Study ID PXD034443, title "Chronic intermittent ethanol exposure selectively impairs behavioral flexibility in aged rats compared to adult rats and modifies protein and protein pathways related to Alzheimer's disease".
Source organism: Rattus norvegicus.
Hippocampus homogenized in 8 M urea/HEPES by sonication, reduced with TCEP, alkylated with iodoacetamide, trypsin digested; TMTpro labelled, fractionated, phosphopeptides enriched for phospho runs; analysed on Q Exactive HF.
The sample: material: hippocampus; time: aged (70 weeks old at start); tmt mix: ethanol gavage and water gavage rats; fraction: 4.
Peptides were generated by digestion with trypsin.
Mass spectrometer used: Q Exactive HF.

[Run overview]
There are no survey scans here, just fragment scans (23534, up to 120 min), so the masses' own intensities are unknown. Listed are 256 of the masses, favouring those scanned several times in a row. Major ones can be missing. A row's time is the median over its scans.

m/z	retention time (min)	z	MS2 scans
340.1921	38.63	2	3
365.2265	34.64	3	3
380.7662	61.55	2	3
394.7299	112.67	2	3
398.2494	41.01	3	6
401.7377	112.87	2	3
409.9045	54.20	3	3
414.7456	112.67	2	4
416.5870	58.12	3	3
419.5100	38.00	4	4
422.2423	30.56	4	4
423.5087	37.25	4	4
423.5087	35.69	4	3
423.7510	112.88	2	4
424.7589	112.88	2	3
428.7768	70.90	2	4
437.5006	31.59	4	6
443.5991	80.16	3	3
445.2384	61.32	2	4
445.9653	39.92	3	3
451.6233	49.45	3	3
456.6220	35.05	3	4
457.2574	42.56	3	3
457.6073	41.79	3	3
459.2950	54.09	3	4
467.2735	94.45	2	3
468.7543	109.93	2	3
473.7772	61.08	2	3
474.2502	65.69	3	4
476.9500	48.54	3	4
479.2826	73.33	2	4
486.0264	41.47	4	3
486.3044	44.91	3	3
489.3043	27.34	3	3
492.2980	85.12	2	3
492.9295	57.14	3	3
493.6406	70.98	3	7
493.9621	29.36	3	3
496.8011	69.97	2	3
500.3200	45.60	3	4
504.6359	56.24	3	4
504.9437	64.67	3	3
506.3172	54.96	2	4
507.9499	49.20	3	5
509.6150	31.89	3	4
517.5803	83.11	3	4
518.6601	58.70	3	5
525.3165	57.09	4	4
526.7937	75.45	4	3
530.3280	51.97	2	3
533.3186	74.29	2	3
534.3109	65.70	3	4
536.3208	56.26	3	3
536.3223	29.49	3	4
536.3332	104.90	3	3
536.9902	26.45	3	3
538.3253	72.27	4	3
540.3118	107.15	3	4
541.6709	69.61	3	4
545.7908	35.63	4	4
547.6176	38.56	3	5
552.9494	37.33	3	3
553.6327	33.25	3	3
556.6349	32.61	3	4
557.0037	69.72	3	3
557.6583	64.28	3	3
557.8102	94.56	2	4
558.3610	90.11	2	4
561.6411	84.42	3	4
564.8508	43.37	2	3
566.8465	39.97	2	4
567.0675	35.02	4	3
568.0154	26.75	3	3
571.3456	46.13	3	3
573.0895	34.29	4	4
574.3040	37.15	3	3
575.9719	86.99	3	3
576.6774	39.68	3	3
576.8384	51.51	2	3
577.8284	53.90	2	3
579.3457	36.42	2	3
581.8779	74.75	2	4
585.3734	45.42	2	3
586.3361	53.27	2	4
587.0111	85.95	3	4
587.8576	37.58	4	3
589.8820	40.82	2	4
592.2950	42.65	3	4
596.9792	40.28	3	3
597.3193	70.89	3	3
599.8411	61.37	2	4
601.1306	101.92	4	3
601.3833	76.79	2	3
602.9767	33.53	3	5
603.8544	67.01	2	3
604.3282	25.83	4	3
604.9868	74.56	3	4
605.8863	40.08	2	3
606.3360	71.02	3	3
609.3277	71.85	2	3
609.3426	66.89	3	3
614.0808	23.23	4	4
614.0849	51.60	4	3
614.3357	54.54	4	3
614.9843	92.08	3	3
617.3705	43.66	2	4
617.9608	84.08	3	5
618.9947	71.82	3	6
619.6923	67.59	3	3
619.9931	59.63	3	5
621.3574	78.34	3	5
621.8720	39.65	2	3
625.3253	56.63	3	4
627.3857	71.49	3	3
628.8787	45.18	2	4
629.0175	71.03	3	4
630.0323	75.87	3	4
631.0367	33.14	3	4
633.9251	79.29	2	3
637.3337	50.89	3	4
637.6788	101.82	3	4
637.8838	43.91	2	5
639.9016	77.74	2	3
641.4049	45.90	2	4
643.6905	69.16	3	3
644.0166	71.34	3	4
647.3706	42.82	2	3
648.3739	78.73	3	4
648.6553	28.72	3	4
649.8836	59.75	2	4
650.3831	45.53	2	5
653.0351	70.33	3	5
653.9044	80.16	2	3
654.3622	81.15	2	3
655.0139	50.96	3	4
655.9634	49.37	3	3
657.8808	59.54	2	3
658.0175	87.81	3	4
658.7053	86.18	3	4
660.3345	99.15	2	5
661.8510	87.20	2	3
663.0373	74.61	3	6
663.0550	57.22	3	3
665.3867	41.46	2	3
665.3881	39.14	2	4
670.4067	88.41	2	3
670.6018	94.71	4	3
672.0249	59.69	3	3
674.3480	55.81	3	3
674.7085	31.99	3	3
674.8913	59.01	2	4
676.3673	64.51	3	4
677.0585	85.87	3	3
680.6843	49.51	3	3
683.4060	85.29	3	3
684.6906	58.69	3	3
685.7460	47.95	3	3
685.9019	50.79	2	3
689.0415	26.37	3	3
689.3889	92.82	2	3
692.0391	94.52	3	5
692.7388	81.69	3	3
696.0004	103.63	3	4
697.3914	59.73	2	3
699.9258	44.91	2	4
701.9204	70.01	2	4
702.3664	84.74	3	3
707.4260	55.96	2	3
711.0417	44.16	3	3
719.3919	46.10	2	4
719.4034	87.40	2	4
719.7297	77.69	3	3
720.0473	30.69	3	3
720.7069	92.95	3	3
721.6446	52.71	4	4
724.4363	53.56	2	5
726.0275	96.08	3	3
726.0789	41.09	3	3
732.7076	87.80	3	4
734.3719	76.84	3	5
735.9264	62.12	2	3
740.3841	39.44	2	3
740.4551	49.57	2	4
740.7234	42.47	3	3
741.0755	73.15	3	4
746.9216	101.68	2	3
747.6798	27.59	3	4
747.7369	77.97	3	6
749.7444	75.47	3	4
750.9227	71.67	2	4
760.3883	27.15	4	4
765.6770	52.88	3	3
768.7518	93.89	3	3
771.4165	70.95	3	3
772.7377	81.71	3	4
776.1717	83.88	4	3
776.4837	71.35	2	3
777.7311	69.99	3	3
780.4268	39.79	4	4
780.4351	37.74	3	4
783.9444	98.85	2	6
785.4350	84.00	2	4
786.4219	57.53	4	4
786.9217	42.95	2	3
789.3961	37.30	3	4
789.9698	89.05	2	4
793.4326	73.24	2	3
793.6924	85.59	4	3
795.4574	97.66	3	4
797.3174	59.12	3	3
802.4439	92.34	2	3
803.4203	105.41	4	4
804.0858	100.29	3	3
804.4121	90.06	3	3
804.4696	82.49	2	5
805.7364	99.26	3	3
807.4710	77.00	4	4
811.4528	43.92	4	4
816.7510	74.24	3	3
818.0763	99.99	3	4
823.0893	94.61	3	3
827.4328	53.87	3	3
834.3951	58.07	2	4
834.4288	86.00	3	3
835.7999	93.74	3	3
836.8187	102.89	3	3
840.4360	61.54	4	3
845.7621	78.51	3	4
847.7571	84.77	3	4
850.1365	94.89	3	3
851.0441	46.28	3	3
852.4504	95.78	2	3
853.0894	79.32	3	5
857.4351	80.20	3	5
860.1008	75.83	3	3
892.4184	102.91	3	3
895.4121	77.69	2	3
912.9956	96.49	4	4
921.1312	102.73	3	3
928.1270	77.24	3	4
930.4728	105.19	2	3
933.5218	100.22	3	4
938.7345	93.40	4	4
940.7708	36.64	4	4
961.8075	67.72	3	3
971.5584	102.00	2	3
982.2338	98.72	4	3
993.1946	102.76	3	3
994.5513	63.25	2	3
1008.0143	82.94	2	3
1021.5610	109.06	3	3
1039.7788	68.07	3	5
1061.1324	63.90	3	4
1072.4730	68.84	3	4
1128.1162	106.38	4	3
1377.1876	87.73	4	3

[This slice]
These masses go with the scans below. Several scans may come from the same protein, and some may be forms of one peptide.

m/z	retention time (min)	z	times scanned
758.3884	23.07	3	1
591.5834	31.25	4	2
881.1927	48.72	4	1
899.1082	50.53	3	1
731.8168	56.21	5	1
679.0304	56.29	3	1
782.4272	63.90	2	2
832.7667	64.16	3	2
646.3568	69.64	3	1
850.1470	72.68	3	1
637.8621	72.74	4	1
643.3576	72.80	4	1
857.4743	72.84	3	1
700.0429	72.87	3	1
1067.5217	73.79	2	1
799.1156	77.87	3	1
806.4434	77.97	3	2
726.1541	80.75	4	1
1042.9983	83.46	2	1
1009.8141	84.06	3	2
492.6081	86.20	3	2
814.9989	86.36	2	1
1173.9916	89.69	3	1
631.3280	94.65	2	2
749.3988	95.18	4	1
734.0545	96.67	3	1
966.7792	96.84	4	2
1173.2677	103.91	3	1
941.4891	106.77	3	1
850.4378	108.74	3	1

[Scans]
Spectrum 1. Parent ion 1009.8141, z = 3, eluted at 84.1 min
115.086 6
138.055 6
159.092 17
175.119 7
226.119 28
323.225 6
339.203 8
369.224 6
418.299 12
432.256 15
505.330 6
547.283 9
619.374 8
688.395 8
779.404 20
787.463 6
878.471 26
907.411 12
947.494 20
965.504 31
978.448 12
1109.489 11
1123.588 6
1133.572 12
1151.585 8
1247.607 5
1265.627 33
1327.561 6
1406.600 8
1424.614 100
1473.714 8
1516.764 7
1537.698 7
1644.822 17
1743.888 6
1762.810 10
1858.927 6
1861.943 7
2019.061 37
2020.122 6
Matched peaks:
  1424.614 y14
  1265.627 b8
  965.504 b6
  226.119 PQ internal
  878.471 b5
  779.404 b4
  947.494 b6-H2O
  159.092 immonium W
  432.256 y4
  1133.572 b7-H2O
  978.448 y10
  907.411 y9
  1109.489 y11
  1762.810 y17
  547.283 y5
  339.203 PQI internal
  1151.585 b7
  619.374 b3
  1406.600 y14-H2O
  1473.714 b10-NH3
  1537.698 y15
  175.119 y1
  505.330 b2
  1327.561 y13
  1123.588 a7
  1247.607 b8-H2O
Peptide matches:
1. [TMTpro]-TVNC[Carbamidomethyl]VSWNPQIPSMMASASDDGTVR [99%]

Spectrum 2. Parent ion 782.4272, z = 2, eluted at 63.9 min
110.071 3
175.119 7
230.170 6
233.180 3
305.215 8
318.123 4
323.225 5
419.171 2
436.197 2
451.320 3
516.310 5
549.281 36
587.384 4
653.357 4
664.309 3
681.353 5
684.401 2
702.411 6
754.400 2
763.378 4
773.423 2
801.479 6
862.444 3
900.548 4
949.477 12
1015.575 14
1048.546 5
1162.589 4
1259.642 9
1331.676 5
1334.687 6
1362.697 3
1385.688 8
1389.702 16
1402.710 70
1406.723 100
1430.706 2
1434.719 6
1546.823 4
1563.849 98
Matched peaks:
  1563.849 parent
  549.281 y4
  1015.575 b7
  949.477 y8
  305.215 whole tag
  175.119 y1
  801.479 b5
  702.411 b4
  516.310 b2
  1048.546 y9
  318.123 y2-NH3
  763.378 y6
  587.384 a3
  900.548 b6
  1162.589 y10
  664.309 y5
  862.444 y7
  419.171 y3-NH3
  684.401 b4-H2O
  436.197 y3
  773.423 parent-H2O 2+
Peptide matches:
1. [TMTpro]-PNVSVVDLTC[Carbamidomethyl]R [99%]

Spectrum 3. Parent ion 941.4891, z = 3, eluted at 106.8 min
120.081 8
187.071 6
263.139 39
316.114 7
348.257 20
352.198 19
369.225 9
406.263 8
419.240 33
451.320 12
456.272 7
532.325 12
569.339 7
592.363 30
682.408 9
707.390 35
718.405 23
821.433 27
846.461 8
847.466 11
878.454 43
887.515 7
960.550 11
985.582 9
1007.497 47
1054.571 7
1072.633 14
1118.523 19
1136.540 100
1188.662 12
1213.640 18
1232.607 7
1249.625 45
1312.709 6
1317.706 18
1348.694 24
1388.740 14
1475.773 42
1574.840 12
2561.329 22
Matched peaks:
  1136.540 b8
  1007.497 b7
  1249.625 b9
  878.454 b6
  263.139 y2
  707.390 b4
  419.240 y3
  592.363 b3
  821.433 b5
  1348.694 b10
  718.405 y5
  1118.523 b8-H2O
  1072.633 y8
  532.325 y4
  120.081 immonium F
  406.263 b1
  846.461 y6
  456.272 WLR internal
  316.114 GEE internal
  1232.607 b9-NH3
  187.071 GE internal
Peptide matches:
1. [TMTpro]-TSVDNGEELVSAEDLLQWLRPF [99%]

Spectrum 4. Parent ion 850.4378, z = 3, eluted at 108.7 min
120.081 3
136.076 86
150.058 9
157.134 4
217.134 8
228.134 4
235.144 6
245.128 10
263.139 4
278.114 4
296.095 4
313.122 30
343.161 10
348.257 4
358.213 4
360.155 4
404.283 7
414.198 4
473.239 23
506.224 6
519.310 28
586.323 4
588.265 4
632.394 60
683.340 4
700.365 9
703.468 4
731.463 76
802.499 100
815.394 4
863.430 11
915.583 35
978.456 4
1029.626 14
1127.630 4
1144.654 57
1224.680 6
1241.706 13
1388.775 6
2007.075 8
Matched peaks:
  802.499 b5
  136.076 immonium Y
  731.463 b4
  632.394 b3
  1144.654 b8
  915.583 b6
  313.122 y2
  519.310 b2
  473.239 DPFI internal
  1029.626 b7
  1241.706 b9
  343.161 IND internal
  245.128 PF internal
  700.365 PFIDLN internal
  150.058 y1
  217.134 PF-CO internal
  2007.075 b15
  404.283 b1
  506.224 DLNY internal
  1388.775 b10
  235.144 VY-CO internal
  1224.680 b9-NH3
  228.134 IN internal
  358.213 PFI internal
  1127.630 b8-NH3
  414.198 AIND internal
  360.155 DPF internal
  263.139 VY internal
  586.323 PFIDL internal
  703.468 a4
  278.114 NY internal
  120.081 immonium F
Peptide matches:
1. [TMTpro]-VDIVAINDPFIDLNYMVYM [99%]

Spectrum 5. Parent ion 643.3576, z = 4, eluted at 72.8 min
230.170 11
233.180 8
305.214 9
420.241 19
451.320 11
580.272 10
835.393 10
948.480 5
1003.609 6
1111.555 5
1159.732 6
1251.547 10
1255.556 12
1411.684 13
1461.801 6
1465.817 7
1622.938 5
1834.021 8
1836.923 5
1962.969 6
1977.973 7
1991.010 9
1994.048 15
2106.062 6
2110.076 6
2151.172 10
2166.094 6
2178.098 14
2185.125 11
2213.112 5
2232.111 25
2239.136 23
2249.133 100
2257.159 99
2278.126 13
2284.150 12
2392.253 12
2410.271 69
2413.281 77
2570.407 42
Matched peaks:
  2570.407 parent
  420.241 b1
  1411.684 b10
  451.320 y1
  835.393 b5
  580.272 b2
  2151.172 y13
  305.214 whole tag
  1159.732 y4
  1622.938 y8
  948.480 b6
Peptide matches:
1. [TMTpro]-DC[Carbamidomethyl]PTGILNVDEFK[TMTpro]K[TMTpro] and a sodium ion in place of a proton (+21.982 Da), position not fixed by the fragments [40%]

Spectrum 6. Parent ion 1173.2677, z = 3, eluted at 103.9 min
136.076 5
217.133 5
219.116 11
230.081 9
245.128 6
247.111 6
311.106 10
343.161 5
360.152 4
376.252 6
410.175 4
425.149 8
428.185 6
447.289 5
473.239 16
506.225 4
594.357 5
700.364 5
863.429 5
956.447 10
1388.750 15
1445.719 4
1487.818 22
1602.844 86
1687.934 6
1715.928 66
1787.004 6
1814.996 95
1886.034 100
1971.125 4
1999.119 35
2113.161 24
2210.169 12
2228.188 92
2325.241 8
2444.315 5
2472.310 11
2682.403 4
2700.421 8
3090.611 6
Matched peaks:
  1886.034 b12
  1814.996 b11
  2228.188 b15
  1602.844 b9
  1715.928 b10
  1999.119 b13
  2113.161 b14
  1487.818 b8
  473.239 DPFI internal
  1388.750 b7
  2210.169 b15-H2O
  2472.310 b17
  219.116 M[Oxidation]V-CO internal
  311.106 YM[Oxidation] internal
  956.447 b6
  425.149 NYM[Oxidation] internal
  2325.241 b16
  2700.421 b19
  1787.004 a11
  3090.611 b22
  245.128 PF internal
  376.252 b1
  247.111 M[Oxidation]V internal
  1687.934 a10
  428.185 y3
  217.133 PF-CO internal
  447.289 b2
  136.076 immonium Y
  2444.315 a17
  700.364 PFIDLN internal
  343.161 IND internal
  594.357 b3
  410.175 y3-H2O
  1971.125 a13
  2682.403 b19-H2O
  506.225 DLNY internal
Peptide matches:
1. [TMTpro]-AAFSC[Carbamidomethyl]DK[TMTpro]VDIVAINDPFIDLNYM[Oxidation]VY [99%]

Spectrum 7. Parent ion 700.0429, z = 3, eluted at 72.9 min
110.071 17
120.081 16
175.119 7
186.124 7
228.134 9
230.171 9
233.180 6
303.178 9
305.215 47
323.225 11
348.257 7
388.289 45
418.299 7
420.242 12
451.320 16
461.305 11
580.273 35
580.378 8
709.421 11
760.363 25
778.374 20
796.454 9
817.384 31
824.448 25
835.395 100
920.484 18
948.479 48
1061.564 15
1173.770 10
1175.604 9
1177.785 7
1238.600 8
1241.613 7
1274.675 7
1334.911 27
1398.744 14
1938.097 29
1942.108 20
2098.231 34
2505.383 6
Matched peaks:
  835.395 b5
  948.479 b6
  305.215 whole tag
  580.273 b2
  817.384 b5-H2O
  760.363 b4-H2O
  824.448 y4
  778.374 b4
  920.484 a6
  451.320 y1
  120.081 immonium F
  1061.564 b7
  420.242 b1
  709.421 y3
  1175.604 b8
  228.134 LN internal
  580.378 y2-H2O
  1274.675 b9
Peptide matches:
1. [TMTpro]-DC[Carbamidomethyl]PTGILNVDE[Dehydrated]FK[TMTpro] [45%]
2. [TMTpro]-DC[Carbamidomethyl]PTGILNVD[Dehydrated]EFK[TMTpro] [25%]
The peaks do not settle the modification site.

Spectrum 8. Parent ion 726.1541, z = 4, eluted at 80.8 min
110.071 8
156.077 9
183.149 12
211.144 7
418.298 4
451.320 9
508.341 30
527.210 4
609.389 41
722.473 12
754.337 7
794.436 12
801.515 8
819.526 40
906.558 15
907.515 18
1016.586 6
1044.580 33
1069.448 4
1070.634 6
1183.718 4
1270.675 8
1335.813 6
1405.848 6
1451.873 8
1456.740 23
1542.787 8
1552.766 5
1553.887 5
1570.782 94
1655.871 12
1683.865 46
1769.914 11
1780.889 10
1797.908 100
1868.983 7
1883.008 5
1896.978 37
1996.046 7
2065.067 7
Matched peaks:
  1797.908 b13
  1570.782 b11
  1683.865 b12
  609.389 y3
  819.526 y5
  1896.978 b14
  1044.580 b6
  508.341 y2
  1456.740 b10
  907.515 b5
  906.558 y6
  1655.871 a12
  794.436 b4
  183.149 PL-CO internal
  722.473 y4
  1769.914 a13
  1780.889 b13-NH3
  451.320 y1
  801.515 y5-H2O
  1270.675 b8
  110.071 immonium H
  1542.787 a11
  2065.067 b16-H2O
  1868.983 a14
  211.144 PL internal
  1996.046 b15
  1016.586 a6
  1552.766 b11-H2O
  527.210 PEGEN internal
Peptide matches:
1. [TMTpro]-VNFEIHPEGENINVVSPLTGK[TMTpro] [99%]

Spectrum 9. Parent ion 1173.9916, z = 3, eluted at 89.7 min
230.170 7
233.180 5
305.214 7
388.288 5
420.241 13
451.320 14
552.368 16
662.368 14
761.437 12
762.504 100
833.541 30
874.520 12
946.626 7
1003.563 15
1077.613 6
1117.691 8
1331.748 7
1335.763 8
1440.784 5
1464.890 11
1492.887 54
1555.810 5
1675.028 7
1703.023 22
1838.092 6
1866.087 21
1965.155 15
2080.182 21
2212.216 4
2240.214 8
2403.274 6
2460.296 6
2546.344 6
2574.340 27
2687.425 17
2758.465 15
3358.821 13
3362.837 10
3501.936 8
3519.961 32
Matched peaks:
  762.504 y4
  1492.887 b8
  3519.961 parent
  833.541 y5
  2574.340 b17
  1703.023 b10
  1866.087 b11
  2080.182 b13
  2687.425 b18
  552.368 y2
  1003.563 b6
  2758.465 b19
  1965.155 b12
  451.320 y1
  662.368 b3
  420.241 b1
  761.437 b4
  874.520 b5
  1464.890 a8
  1117.691 y8
  2240.214 b14
  1675.028 a10
  946.626 y6
  305.214 whole tag
  2460.296 b16
  2403.274 b15
  1838.092 a11
  2546.344 a17
  1440.784 y10
  1555.810 y11
  2212.216 a14
Peptide matches:
1. [TMTpro]-DIEVLEGK[TMTpro]PIYVDC[Carbamidomethyl]YGNLAPLTK[TMTpro] [99%]

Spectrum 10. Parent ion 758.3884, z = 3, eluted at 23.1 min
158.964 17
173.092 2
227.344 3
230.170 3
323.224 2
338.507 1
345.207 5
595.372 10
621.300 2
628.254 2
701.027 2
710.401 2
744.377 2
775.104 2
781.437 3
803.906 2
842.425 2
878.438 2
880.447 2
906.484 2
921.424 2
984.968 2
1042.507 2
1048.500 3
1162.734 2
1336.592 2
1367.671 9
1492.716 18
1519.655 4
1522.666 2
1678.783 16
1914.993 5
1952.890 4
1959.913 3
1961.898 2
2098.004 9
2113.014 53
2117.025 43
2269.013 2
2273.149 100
Matched peaks:
  2273.149 parent
  1492.716 b11
  1678.783 b13
  595.372 y3
  1367.671 y10
  1914.993 y12
  781.437 y5
  710.401 y4
  906.484 b6
  701.027 y14 3+
  173.092 b2
Peptide matches:
1. TAADK[TMTpro]DRGEEDADGSK[TMTpro] [90%]

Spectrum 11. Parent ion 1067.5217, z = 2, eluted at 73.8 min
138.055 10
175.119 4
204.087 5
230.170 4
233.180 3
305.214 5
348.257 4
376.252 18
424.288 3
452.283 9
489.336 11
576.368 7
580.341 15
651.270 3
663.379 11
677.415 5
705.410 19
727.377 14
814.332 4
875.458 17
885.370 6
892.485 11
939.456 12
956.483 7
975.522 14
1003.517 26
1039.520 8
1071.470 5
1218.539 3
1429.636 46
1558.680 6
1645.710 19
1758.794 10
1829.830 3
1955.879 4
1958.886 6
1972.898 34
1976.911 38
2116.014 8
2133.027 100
Matched peaks:
  1429.636 y12
  705.410 b4
  1645.710 y14
  376.252 b1
  489.336 b2
  1758.794 y15
  576.368 b3
  885.370 y7
  1558.680 y13
  305.214 whole tag
  1071.470 y9
  677.415 a4
  175.119 y1
  348.257 a1
  814.332 y6
  651.270 y5
  1218.539 y10
Peptide matches:
1. [TMTpro]-AISEPNFSVAYANMC[Carbamidomethyl]R [99%]

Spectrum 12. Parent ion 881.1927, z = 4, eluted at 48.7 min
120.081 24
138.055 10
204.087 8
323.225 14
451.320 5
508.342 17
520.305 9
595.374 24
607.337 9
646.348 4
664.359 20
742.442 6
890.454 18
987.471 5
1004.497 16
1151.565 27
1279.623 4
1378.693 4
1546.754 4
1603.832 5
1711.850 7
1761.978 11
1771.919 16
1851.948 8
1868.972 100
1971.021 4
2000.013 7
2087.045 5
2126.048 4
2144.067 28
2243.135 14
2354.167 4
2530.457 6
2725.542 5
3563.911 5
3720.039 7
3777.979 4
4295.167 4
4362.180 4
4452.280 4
Matched peaks: no ion series assigned
Peptide matches: unassigned

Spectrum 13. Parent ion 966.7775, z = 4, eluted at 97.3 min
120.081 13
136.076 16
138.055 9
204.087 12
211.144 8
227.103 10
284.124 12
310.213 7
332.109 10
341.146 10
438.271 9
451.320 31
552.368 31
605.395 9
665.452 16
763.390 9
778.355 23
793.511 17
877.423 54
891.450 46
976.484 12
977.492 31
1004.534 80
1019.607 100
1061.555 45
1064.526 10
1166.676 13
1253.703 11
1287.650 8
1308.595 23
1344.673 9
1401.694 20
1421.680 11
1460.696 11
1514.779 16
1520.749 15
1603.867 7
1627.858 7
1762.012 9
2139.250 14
Matched peaks:
  1019.607 y7
  1004.534 b6
  891.450 b5
  1061.555 b7
  451.320 y1
  552.368 y2
  1401.694 b11
  793.511 y5
  665.452 y3
  1514.779 b12
  1166.676 y8
  120.081 immonium F
  284.124 GPE internal
  1253.703 y9
  341.146 GPEG internal
  227.103 PE internal
  1344.673 b10
  763.390 b4
  438.271 PLVQ internal
  1762.012 y14
  211.144 PL internal
  1287.650 b9
  1627.858 b13
  310.213 VPL internal
Peptide matches:
1. [TMTpro]-QESNQIGPEGGILSSTTVPLVQASFPEGALTK[TMTpro] [99%]

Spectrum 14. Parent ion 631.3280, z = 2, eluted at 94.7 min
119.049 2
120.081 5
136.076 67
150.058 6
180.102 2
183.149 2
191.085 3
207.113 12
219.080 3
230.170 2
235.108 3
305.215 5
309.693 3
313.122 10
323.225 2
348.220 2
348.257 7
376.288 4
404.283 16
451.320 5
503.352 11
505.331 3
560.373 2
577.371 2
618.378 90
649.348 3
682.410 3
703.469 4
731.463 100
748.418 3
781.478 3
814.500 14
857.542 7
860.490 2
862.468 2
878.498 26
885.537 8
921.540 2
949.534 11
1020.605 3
Matched peaks:
  731.463 b4
  618.378 b3
  136.076 immonium Y
  878.498 b5
  404.283 b1
  814.500 b5-CH4SO
  207.113 AY-CO internal
  949.534 b6
  503.352 b2
  313.122 y2
  885.537 b6-CH4SO
  150.058 y1
  305.215 whole tag
  703.469 a4
  376.288 a1
  191.085 M[Oxidation]A-CO internal
  235.108 AY internal
  219.080 M[Oxidation]A internal
  921.540 a6
  860.490 b5-H2O
Peptide matches:
1. [TMTpro]-VVDLM[Oxidation]AYM [99%]

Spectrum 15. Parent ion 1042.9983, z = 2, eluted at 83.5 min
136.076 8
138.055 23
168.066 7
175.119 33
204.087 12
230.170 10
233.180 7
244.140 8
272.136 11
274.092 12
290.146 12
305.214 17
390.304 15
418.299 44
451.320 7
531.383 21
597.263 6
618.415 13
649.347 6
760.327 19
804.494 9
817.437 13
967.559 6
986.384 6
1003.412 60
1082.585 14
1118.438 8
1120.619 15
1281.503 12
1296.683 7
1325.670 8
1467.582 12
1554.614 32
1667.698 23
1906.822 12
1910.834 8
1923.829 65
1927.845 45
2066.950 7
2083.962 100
Matched peaks:
  1003.412 y8
  418.299 b1
  175.119 y1
  1554.614 y12
  1667.698 y13
  531.383 b2
  760.327 y6
  305.214 whole tag
  390.304 a1
  1082.585 b6
  618.415 b3
  290.146 y2
  1281.503 y10
  1467.582 y11
  272.136 y2-H2O
  804.494 b4
  136.076 immonium Y
  1118.438 y9
  1325.670 b8
  986.384 y8-NH3
  597.263 y5
  967.559 b5
Peptide matches:
1. [TMTpro]-LISWYDNEYGYSN[Deamidated]R [95%]

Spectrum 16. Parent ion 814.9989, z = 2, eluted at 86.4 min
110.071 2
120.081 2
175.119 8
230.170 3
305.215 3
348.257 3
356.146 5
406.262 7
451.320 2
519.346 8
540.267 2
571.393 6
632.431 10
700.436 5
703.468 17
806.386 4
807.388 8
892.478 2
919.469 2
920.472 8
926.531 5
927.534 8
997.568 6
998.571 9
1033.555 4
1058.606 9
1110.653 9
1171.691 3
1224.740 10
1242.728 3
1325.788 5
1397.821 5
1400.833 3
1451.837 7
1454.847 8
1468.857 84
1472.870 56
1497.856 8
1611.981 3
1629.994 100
Matched peaks:
  703.468 b4
  632.431 b3
  1058.606 b7
  1110.653 y10
  175.119 y1
  519.346 b2
  406.262 b1
  571.393 y5
  997.568 y9
  926.531 y8
  700.436 y6
  356.146 PEE internal
  1242.728 b9
  1171.691 b8
  305.215 whole tag
  540.267 PEELA internal
Peptide matches:
1. [TMTpro]-TLIAPEELALVR [99%]

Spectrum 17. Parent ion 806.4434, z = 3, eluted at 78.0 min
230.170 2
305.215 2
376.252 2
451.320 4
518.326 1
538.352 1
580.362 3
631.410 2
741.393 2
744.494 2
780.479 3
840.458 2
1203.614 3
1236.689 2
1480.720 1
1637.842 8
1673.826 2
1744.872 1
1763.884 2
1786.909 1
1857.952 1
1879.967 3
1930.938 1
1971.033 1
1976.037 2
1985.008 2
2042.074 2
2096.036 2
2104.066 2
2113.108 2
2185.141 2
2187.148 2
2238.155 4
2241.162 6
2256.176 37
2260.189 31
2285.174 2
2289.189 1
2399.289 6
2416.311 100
Matched peaks:
  1637.842 b13
  451.320 y1
  780.479 y4
  1879.967 b15
  744.494 b5
  2042.074 y16
  1673.826 y12
  1236.689 b9
  631.410 b4
  376.252 b1
  305.215 whole tag
  518.326 b3
  538.352 y2
  1971.033 y15
  1786.909 y13
Peptide matches:
1. [TMTpro]-AAALLLQNDTNADIESK[TMTpro] + a sodium ion in place of a proton (+21.982 Da) (site open) [40%]

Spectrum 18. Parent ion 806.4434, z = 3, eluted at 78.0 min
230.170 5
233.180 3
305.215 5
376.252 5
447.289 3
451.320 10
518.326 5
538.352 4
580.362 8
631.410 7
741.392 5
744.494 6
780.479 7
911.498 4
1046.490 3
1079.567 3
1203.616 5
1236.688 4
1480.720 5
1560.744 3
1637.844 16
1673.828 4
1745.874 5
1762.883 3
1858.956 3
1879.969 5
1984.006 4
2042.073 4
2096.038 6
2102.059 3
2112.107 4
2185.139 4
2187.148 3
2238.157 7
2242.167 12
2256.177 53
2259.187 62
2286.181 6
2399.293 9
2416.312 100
Matched peaks:
  1637.844 b13
  451.320 y1
  780.479 y4
  631.410 b4
  744.494 b5
  305.215 whole tag
  518.326 b3
  376.252 b1
  1879.969 b15
  1673.828 y12
  1236.688 b9
  2042.073 y16
  538.352 y2
  447.289 b2
  1560.744 y11
Peptide matches:
1. [TMTpro]-AAALLLQNDTNADIESK[TMTpro] with a sodium ion in place of a proton (+21.982 Da) (unlocalised) [90%]

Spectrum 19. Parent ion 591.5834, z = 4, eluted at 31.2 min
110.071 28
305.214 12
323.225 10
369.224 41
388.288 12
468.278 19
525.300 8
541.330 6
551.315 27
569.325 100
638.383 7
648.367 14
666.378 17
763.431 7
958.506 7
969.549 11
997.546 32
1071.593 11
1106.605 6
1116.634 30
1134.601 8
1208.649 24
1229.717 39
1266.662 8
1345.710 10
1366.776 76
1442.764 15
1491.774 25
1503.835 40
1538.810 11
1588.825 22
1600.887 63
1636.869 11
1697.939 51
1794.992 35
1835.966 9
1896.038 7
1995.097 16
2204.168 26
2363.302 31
Matched peaks:
  569.325 b2
  1366.776 y9
  1600.887 y11
  1697.939 y12
  369.224 y3
  1503.835 y10
  1229.717 y8
  1794.992 y13
  997.546 b6
  2363.302 parent
  1116.634 y7
  110.071 immonium H
  551.315 b2-H2O
  468.278 b1
  666.378 b3
  1995.097 b12
  648.367 b3-H2O
  305.214 whole tag
  969.549 a6
  1134.601 b7
  763.431 b4
  1896.038 y14
  638.383 a3
  541.330 a2
  1106.605 a7
Peptide matches:
1. [TMTpro]-YTPPPHHLGK[TMTpro]EEPRP [99%]

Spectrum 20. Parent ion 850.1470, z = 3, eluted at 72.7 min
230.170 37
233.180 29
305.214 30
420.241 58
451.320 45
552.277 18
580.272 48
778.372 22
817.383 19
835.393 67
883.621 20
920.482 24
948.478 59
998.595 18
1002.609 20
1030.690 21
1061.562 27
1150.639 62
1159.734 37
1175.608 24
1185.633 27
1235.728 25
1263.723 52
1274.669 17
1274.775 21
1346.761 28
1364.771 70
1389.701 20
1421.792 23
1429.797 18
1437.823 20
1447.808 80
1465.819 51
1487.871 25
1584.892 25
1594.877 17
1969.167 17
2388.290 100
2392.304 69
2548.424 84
Matched peaks:
  2548.424 parent
  835.393 b5
  948.478 b6
  420.241 b1
  580.272 b2
  451.320 y1
  1159.734 y4
  305.214 whole tag
  1061.562 b7
  1487.871 y7
  1175.608 b8
  920.482 a6
  778.372 b4
  1030.690 y3
  883.621 y2
  1389.701 b10
  817.383 b5-H2O
  552.277 a2
  1274.669 b9
  1969.167 y12
Peptide matches:
1. [TMTpro]-DC[Carbamidomethyl]PTGILNVDEFK[TMTpro]K[TMTpro] [99%]

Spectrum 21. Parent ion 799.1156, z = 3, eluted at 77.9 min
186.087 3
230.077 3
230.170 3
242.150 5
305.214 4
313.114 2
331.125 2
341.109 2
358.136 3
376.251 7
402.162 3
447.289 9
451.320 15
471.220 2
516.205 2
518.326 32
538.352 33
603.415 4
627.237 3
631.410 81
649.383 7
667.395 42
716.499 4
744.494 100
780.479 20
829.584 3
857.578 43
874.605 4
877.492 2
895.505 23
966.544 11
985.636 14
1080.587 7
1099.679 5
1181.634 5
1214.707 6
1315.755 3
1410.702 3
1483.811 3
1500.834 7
Relative to scan 18, the neutral mass is about 21.98 Da lighter. The peaks in common include scan 18's b1, b2, b3, b4, b5, y1, y2 and y4. Shifted by that mass: that scan's b9 to 1214.707.
Matched peaks:
  744.494 b5
  631.410 b4
  857.578 b6
  667.395 y3
  538.352 y2
  518.326 b3
  895.505 y5
  780.479 y4
  451.320 y1
  985.636 b7
  966.544 y6
  447.289 b2
  1080.587 y7
  376.251 b1
  649.383 y3-H2O
  1500.834 b12
  1214.707 b9
  242.150 LQ internal
  1099.679 b8
  1181.634 y8
  716.499 a5
  603.415 a4
  305.214 whole tag
  1483.811 b12-NH3
  402.162 DTNA internal
  186.087 NA internal
  1315.755 b10
  358.136 QND internal
  1410.702 y10
  829.584 a6
  230.077 ND internal
  313.114 NDT-H2O internal
  331.125 NDT internal
  877.492 y5-H2O
  471.220 LQND internal
Peptide matches:
1. [TMTpro]-AAALLLQNDTNADIESK[TMTpro] [99%]

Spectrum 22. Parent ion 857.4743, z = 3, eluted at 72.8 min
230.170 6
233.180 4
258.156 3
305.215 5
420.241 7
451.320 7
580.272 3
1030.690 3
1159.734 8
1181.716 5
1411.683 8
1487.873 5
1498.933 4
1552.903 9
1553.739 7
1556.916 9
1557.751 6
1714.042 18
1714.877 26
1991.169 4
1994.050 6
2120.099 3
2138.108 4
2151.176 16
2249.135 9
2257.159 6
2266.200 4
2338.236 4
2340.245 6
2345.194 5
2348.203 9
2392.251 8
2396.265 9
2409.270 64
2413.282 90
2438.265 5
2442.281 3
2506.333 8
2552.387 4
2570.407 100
Matched peaks: no ion series assigned
Peptide matches: unassigned

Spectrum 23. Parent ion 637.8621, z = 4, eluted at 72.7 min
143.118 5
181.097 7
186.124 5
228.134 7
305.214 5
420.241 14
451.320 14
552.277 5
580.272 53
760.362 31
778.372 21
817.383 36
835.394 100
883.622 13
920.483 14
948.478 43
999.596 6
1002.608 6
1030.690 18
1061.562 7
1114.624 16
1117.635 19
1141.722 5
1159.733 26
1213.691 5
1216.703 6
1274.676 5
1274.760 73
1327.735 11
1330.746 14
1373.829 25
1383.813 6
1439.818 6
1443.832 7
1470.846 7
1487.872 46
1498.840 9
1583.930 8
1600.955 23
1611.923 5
Same neutral mass as scan 20, in a different charge state and at about the same time. Shared peaks include scan 20's b6, b7, b9, y1, y2, y3, y4 and y7.
Matched peaks:
  835.394 b5
  1274.760 y5
  580.272 b2
  1487.872 y7
  948.478 b6
  817.383 b5-H2O
  760.362 b4-H2O
  1159.733 y4
  1373.829 y6
  1600.955 y8
  778.372 b4
  1030.690 y3
  420.241 b1
  451.320 y1
  920.483 a6
  883.622 y2
  1583.930 y8-NH3
  1470.846 y7-NH3
  228.134 LN internal
  1061.562 b7
  552.277 a2
  1274.676 b9
  305.214 whole tag
  1141.722 y4-H2O
Peptide matches:
1. [TMTpro]-DC[Carbamidomethyl]PTGILNVDEFK[TMTpro]K[TMTpro] [99%]

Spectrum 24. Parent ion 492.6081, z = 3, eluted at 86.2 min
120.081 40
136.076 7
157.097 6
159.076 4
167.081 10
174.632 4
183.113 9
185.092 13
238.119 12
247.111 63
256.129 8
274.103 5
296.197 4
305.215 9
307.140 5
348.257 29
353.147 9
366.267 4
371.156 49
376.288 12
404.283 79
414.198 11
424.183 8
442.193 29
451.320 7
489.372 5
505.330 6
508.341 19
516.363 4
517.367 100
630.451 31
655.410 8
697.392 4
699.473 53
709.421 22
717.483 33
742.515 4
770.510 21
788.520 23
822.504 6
Matched peaks:
  517.367 b2
  404.283 b1
  247.111 y2
  699.473 b4-H2O
  371.156 PSAD internal
  717.483 b4
  630.451 b3
  442.193 PSADA internal
  788.520 b5
  770.510 b5-H2O
  185.092 PS internal
  238.119 SAP-H2O internal
  376.288 a1
  167.081 PS-H2O internal
  305.215 whole tag
  256.129 SAP internal
  157.097 PS-CO internal
  489.372 a2
  274.103 SAD internal
  159.076 SA internal
Peptide matches:
1. [TMTpro]-VIISAPSADAPM [99%]

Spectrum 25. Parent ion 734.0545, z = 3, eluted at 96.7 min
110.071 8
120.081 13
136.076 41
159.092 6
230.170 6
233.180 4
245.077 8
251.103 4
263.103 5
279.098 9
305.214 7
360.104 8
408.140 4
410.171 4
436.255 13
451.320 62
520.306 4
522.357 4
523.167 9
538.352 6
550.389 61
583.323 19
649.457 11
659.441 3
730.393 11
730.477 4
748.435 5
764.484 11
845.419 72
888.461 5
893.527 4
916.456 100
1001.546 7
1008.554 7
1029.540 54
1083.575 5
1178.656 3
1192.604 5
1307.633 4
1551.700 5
Matched peaks:
  916.456 b5
  845.419 b4
  451.320 y1
  550.389 y2
  1029.540 b6
  136.076 immonium Y
  583.323 b2
  120.081 immonium F
  436.255 b1
  730.393 b3
  649.457 y3
  764.484 y4
  279.098 YD internal
  523.167 YDED internal
  245.077 DE internal
  360.104 DED internal
  1008.554 y6
  1001.546 a6
  305.214 whole tag
  1192.604 b7
  263.103 FD internal
  1551.700 b10
  888.461 a5
  251.103 YD-CO internal
  410.171 FFD internal
  893.527 y5
  408.140 YDE internal
  1307.633 b8
Peptide matches:
1. [TMTpro]-MFFDALYDEDVVK[TMTpro] [99%]

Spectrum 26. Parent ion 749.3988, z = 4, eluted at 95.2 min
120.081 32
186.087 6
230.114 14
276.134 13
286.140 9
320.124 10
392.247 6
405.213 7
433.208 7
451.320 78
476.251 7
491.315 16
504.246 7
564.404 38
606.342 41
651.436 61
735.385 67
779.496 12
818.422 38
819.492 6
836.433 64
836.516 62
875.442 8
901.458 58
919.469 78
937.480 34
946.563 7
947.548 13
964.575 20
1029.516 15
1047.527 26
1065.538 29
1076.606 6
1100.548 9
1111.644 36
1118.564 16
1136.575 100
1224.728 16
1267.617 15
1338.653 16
Matched peaks:
  1136.575 b8
  451.320 y1
  919.469 b6-H2O
  735.385 b4
  836.433 b5
  836.516 y5
  651.436 y3
  606.342 b3
  818.422 b5-H2O
  564.404 y2
  1111.644 y7
  937.480 b6
  120.081 immonium F
  1065.538 b7
  1047.527 b7-H2O
  964.575 y6
  1118.564 b8-H2O
  1224.728 y8
  491.315 b2
  1338.653 b10
  1267.617 b9
  230.114 TQ internal
  947.548 y6-NH3
  276.134 FQ internal
  779.496 y4
  320.124 FDG internal
  286.140 DGI internal
  946.563 y6-H2O
  433.208 FDGI internal
  819.492 y5-NH3
  186.087 QG internal
  392.247 b1
Peptide matches:
1. [TMTpro]-SVDETTQAMAFDGIIFQGQSLK[TMTpro] [99%]

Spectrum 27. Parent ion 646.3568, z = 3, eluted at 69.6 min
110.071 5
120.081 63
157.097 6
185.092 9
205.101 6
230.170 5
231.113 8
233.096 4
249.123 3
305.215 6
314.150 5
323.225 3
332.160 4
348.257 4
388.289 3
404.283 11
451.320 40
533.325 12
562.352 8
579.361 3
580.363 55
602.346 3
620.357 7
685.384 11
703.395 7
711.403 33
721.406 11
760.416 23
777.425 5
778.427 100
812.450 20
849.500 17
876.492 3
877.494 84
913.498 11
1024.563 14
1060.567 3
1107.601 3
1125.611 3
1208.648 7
Matched peaks:
  778.427 b5
  877.494 b6
  120.081 immonium F
  580.363 y2
  451.320 y1
  711.403 y3
  760.416 b5-H2O
  812.450 y4
  849.500 a6
  1024.563 b7
  533.325 b2
  404.283 b1
  721.406 b4
  913.498 y5
  231.113 FT-H2O internal
  562.352 y2-H2O
  703.395 b4-H2O
  620.357 b3
  1208.648 b9-H2O
  205.101 TM-CO internal
  305.215 whole tag
  157.097 GV internal
  233.096 TM internal
  1107.601 b8-H2O
  249.123 FT internal
  1125.611 b8
  1060.567 y6
  602.346 b3-H2O
Peptide matches:
1. [TMTpro]-VESTGVFTTMEK[TMTpro] [99%]

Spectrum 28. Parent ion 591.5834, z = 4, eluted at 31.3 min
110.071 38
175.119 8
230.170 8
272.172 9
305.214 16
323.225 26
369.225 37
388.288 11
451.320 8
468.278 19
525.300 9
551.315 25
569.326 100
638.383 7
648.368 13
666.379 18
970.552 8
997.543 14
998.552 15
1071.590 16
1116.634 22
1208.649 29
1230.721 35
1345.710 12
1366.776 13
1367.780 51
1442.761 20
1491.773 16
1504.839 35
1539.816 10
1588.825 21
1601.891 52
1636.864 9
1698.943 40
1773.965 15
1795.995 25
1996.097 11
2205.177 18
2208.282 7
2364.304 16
The same precursor as scan 19 and at about the same time. The peaks in common include scan 19's b1, b2, b3, b6, y3, y7 and y9.
Matched peaks:
  569.326 b2
  110.071 immonium H
  369.225 y3
  551.315 b2-H2O
  1116.634 y7
  468.278 b1
  666.379 b3
  305.214 whole tag
  998.552 b6 iso1
  997.543 b6
  648.368 b3-H2O
  1366.776 y9
  272.172 y2
  638.383 a3
Peptide matches:
1. [TMTpro]-YTPPPHHLGK[TMTpro]EEPRP [99%]

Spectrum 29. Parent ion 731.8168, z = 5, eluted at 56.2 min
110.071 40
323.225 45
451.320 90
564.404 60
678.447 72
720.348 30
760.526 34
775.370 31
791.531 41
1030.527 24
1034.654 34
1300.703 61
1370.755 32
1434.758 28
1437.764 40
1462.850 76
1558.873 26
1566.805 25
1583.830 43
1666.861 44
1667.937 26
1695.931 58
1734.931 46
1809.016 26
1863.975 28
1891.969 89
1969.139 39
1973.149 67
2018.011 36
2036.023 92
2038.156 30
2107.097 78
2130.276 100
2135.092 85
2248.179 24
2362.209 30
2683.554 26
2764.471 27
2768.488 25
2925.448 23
Matched peaks: no ion series assigned
Peptide matches: no confident match

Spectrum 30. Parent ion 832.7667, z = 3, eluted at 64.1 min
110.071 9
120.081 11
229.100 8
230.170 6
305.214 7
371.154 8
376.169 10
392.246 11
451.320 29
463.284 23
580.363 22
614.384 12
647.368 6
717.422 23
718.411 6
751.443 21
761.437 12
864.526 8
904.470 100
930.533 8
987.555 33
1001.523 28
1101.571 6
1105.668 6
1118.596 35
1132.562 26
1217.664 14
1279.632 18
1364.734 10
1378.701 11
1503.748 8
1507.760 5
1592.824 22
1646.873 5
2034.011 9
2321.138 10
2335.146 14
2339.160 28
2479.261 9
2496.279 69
Matched peaks:
  904.470 b7
  2496.279 parent
  1118.596 y7
  987.555 y6
  451.320 y1
  1001.523 b8
  1132.562 b9
  463.284 b2
  717.422 y3
  580.363 y2
  1592.824 y11
  1279.632 b10
  1217.664 y8
  120.081 immonium F
  1378.701 b11
  392.246 b1
  1364.734 y9
  376.169 PMF internal
  110.071 immonium H
  2034.011 y16
  229.100 PM internal
  371.154 PSAD internal
  930.533 y5
  305.214 whole tag
  718.411 b5
  647.368 b4
  1101.571 y7-NH3
Peptide matches:
1. [TMTpro]-SAPSADAPMFVMGVNHEK[TMTpro] [99%]

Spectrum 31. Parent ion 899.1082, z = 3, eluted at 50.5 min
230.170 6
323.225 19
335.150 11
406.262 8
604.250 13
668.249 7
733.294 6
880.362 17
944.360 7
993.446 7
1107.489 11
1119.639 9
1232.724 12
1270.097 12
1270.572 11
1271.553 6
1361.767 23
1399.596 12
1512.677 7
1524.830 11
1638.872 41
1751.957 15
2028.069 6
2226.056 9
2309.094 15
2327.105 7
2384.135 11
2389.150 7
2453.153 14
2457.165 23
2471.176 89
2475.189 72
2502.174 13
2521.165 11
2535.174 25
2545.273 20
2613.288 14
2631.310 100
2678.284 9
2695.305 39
Matched peaks: no ion series assigned
Peptide matches: no reliable match

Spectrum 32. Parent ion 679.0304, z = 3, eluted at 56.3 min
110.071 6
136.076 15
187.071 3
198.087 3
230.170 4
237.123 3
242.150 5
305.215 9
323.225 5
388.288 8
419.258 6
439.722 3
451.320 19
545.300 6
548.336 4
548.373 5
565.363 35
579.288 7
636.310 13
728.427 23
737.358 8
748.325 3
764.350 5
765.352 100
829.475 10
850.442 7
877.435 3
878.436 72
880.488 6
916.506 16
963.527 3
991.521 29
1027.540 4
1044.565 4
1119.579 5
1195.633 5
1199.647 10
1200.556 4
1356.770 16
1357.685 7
Matched peaks:
  765.352 b4
  878.436 b5
  565.363 y2
  991.521 b6
  728.427 y3
  451.320 y1
  916.506 y5
  136.076 immonium Y
  636.310 b3
  829.475 y4
  305.215 whole tag
  737.358 a4
  850.442 a5
  579.288 b2
  419.258 b1
  1119.579 b7
  242.150 LQ internal
  1044.565 y6
  548.336 y2-NH3
  1027.540 y6-NH3
  963.527 a6
  187.071 GE internal
  748.325 b4-NH3
Peptide matches:
1. [TMTpro]-NC[Carbamidomethyl]GELLQSTYNK[TMTpro] [99%]

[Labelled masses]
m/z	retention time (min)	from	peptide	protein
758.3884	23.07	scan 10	TAADK[TMTpro]DRGEEDADGSK[TMTpro]	Eif4g1
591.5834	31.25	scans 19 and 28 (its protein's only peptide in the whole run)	[TMTpro]-YTPPPHHLGK[TMTpro]EEPRP	NADH dehydrogenase [ubiquinone] iron-sulfur protein 5 (A6IS32) (rests on one peptide)
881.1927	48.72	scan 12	no label	-
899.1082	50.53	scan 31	no label	-
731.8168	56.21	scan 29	no label	-
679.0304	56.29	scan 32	[TMTpro]-NC[Carbamidomethyl]GELLQSTYNK[TMTpro]	Dap3
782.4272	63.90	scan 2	[TMTpro]-PNVSVVDLTC[Carbamidomethyl]R	Gapdh (or a close relative)
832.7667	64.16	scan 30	[TMTpro]-SAPSADAPMFVMGVNHEK[TMTpro]	Gapdh
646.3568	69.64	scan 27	[TMTpro]-VESTGVFTTMEK[TMTpro]	Gapdh
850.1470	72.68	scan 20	[TMTpro]-DC[Carbamidomethyl]PTGILNVDEFK[TMTpro]K[TMTpro]	Hpca
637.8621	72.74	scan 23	[TMTpro]-DC[Carbamidomethyl]PTGILNVDEFK[TMTpro]K[TMTpro]	Hpca
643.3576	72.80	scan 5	[TMTpro]-DC[Carbamidomethyl]PTGILNVDEFK[TMTpro]K[TMTpro] with a sodium ion in place of a proton (+21.982 Da) (unlocalised) (only a guess)	Hpca, if the peptide is right
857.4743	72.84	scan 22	no label	-
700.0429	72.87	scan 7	[TMTpro]-DC[Carbamidomethyl]PTGILNVDE[Dehydrated]FK[TMTpro] (only a guess)	Hpca, if the peptide is right
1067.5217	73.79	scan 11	[TMTpro]-AISEPNFSVAYANMC[Carbamidomethyl]R	Eif4g1
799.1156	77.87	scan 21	[TMTpro]-AAALLLQNDTNADIESK[TMTpro]	Ank3
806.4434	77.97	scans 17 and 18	[TMTpro]-AAALLLQNDTNADIESK[TMTpro] plus a sodium ion in place of a proton (+21.982 Da), site not determined	Ank3
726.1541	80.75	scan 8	[TMTpro]-VNFEIHPEGENINVVSPLTGK[TMTpro]	Nbas
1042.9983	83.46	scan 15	[TMTpro]-LISWYDNEYGYSN[Deamidated]R	Gapdh
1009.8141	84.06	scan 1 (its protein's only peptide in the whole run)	[TMTpro]-TVNC[Carbamidomethyl]VSWNPQIPSMMASASDDGTVR	Wdr26 (rests on one peptide)
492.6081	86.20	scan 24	[TMTpro]-VIISAPSADAPM	Gapdh
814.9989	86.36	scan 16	[TMTpro]-TLIAPEELALVR	Dap3
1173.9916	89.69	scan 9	[TMTpro]-DIEVLEGK[TMTpro]PIYVDC[Carbamidomethyl]YGNLAPLTK[TMTpro]	Ank3
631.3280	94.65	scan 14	[TMTpro]-VVDLM[Oxidation]AYM	Gapdh
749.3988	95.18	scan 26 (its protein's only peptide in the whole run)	[TMTpro]-SVDETTQAMAFDGIIFQGQSLK[TMTpro]	U2af2 (rests on one peptide)
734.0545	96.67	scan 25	[TMTpro]-MFFDALYDEDVVK[TMTpro]	Eif4g1
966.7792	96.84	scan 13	[TMTpro]-QESNQIGPEGGILSSTTVPLVQASFPEGALTK[TMTpro]	Ank3
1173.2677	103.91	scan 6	[TMTpro]-AAFSC[Carbamidomethyl]DK[TMTpro]VDIVAINDPFIDLNYM[Oxidation]VY	Gapdh
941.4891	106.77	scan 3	[TMTpro]-TSVDNGEELVSAEDLLQWLRPF	Nbas
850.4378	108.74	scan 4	[TMTpro]-VDIVAINDPFIDLNYMVYM	Gapdh

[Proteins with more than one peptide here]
- Scans 2, 4, 6, 14, 15, 24, 27 and 30: 8 peptides of Glyceraldehyde-3-phosphate dehydrogenase (Gapdh, P04797). These scans cover residues 19-44, 94-105, 117-137, 236-246 and 308-329 of its 333 residues. 1 of the peptides could also come from a close relative.
- Scans 3 and 8: 2 peptides of NBAS subunit of NRZ tethering complex (Nbas, F1M0U5). These scans cover residues 1403-1423 and 2096-2117 of its 2393 residues.
- Scans 9, 13, 18 and 21: 3 peptides of Ankyrin-3 (Ank3, O70511). These scans cover residues 217-233, 1150-1181 and 1364-1386 of its 2622 residues. Scan 17 may belong here too.
- Scans 10, 11 and 25: 3 peptides of Eukaryotic translation initiation factor 4 gamma 1 (Eif4g1, D3ZU13). These scans cover residues 744-759, 808-823 and 1543-1555 of its 1599 residues.
- Scans 16 and 32: 2 peptides of Small ribosomal subunit protein mS29 (Dap3, A0A0G2K264). These scans cover residues 162-173 and 278-289 of its 412 residues.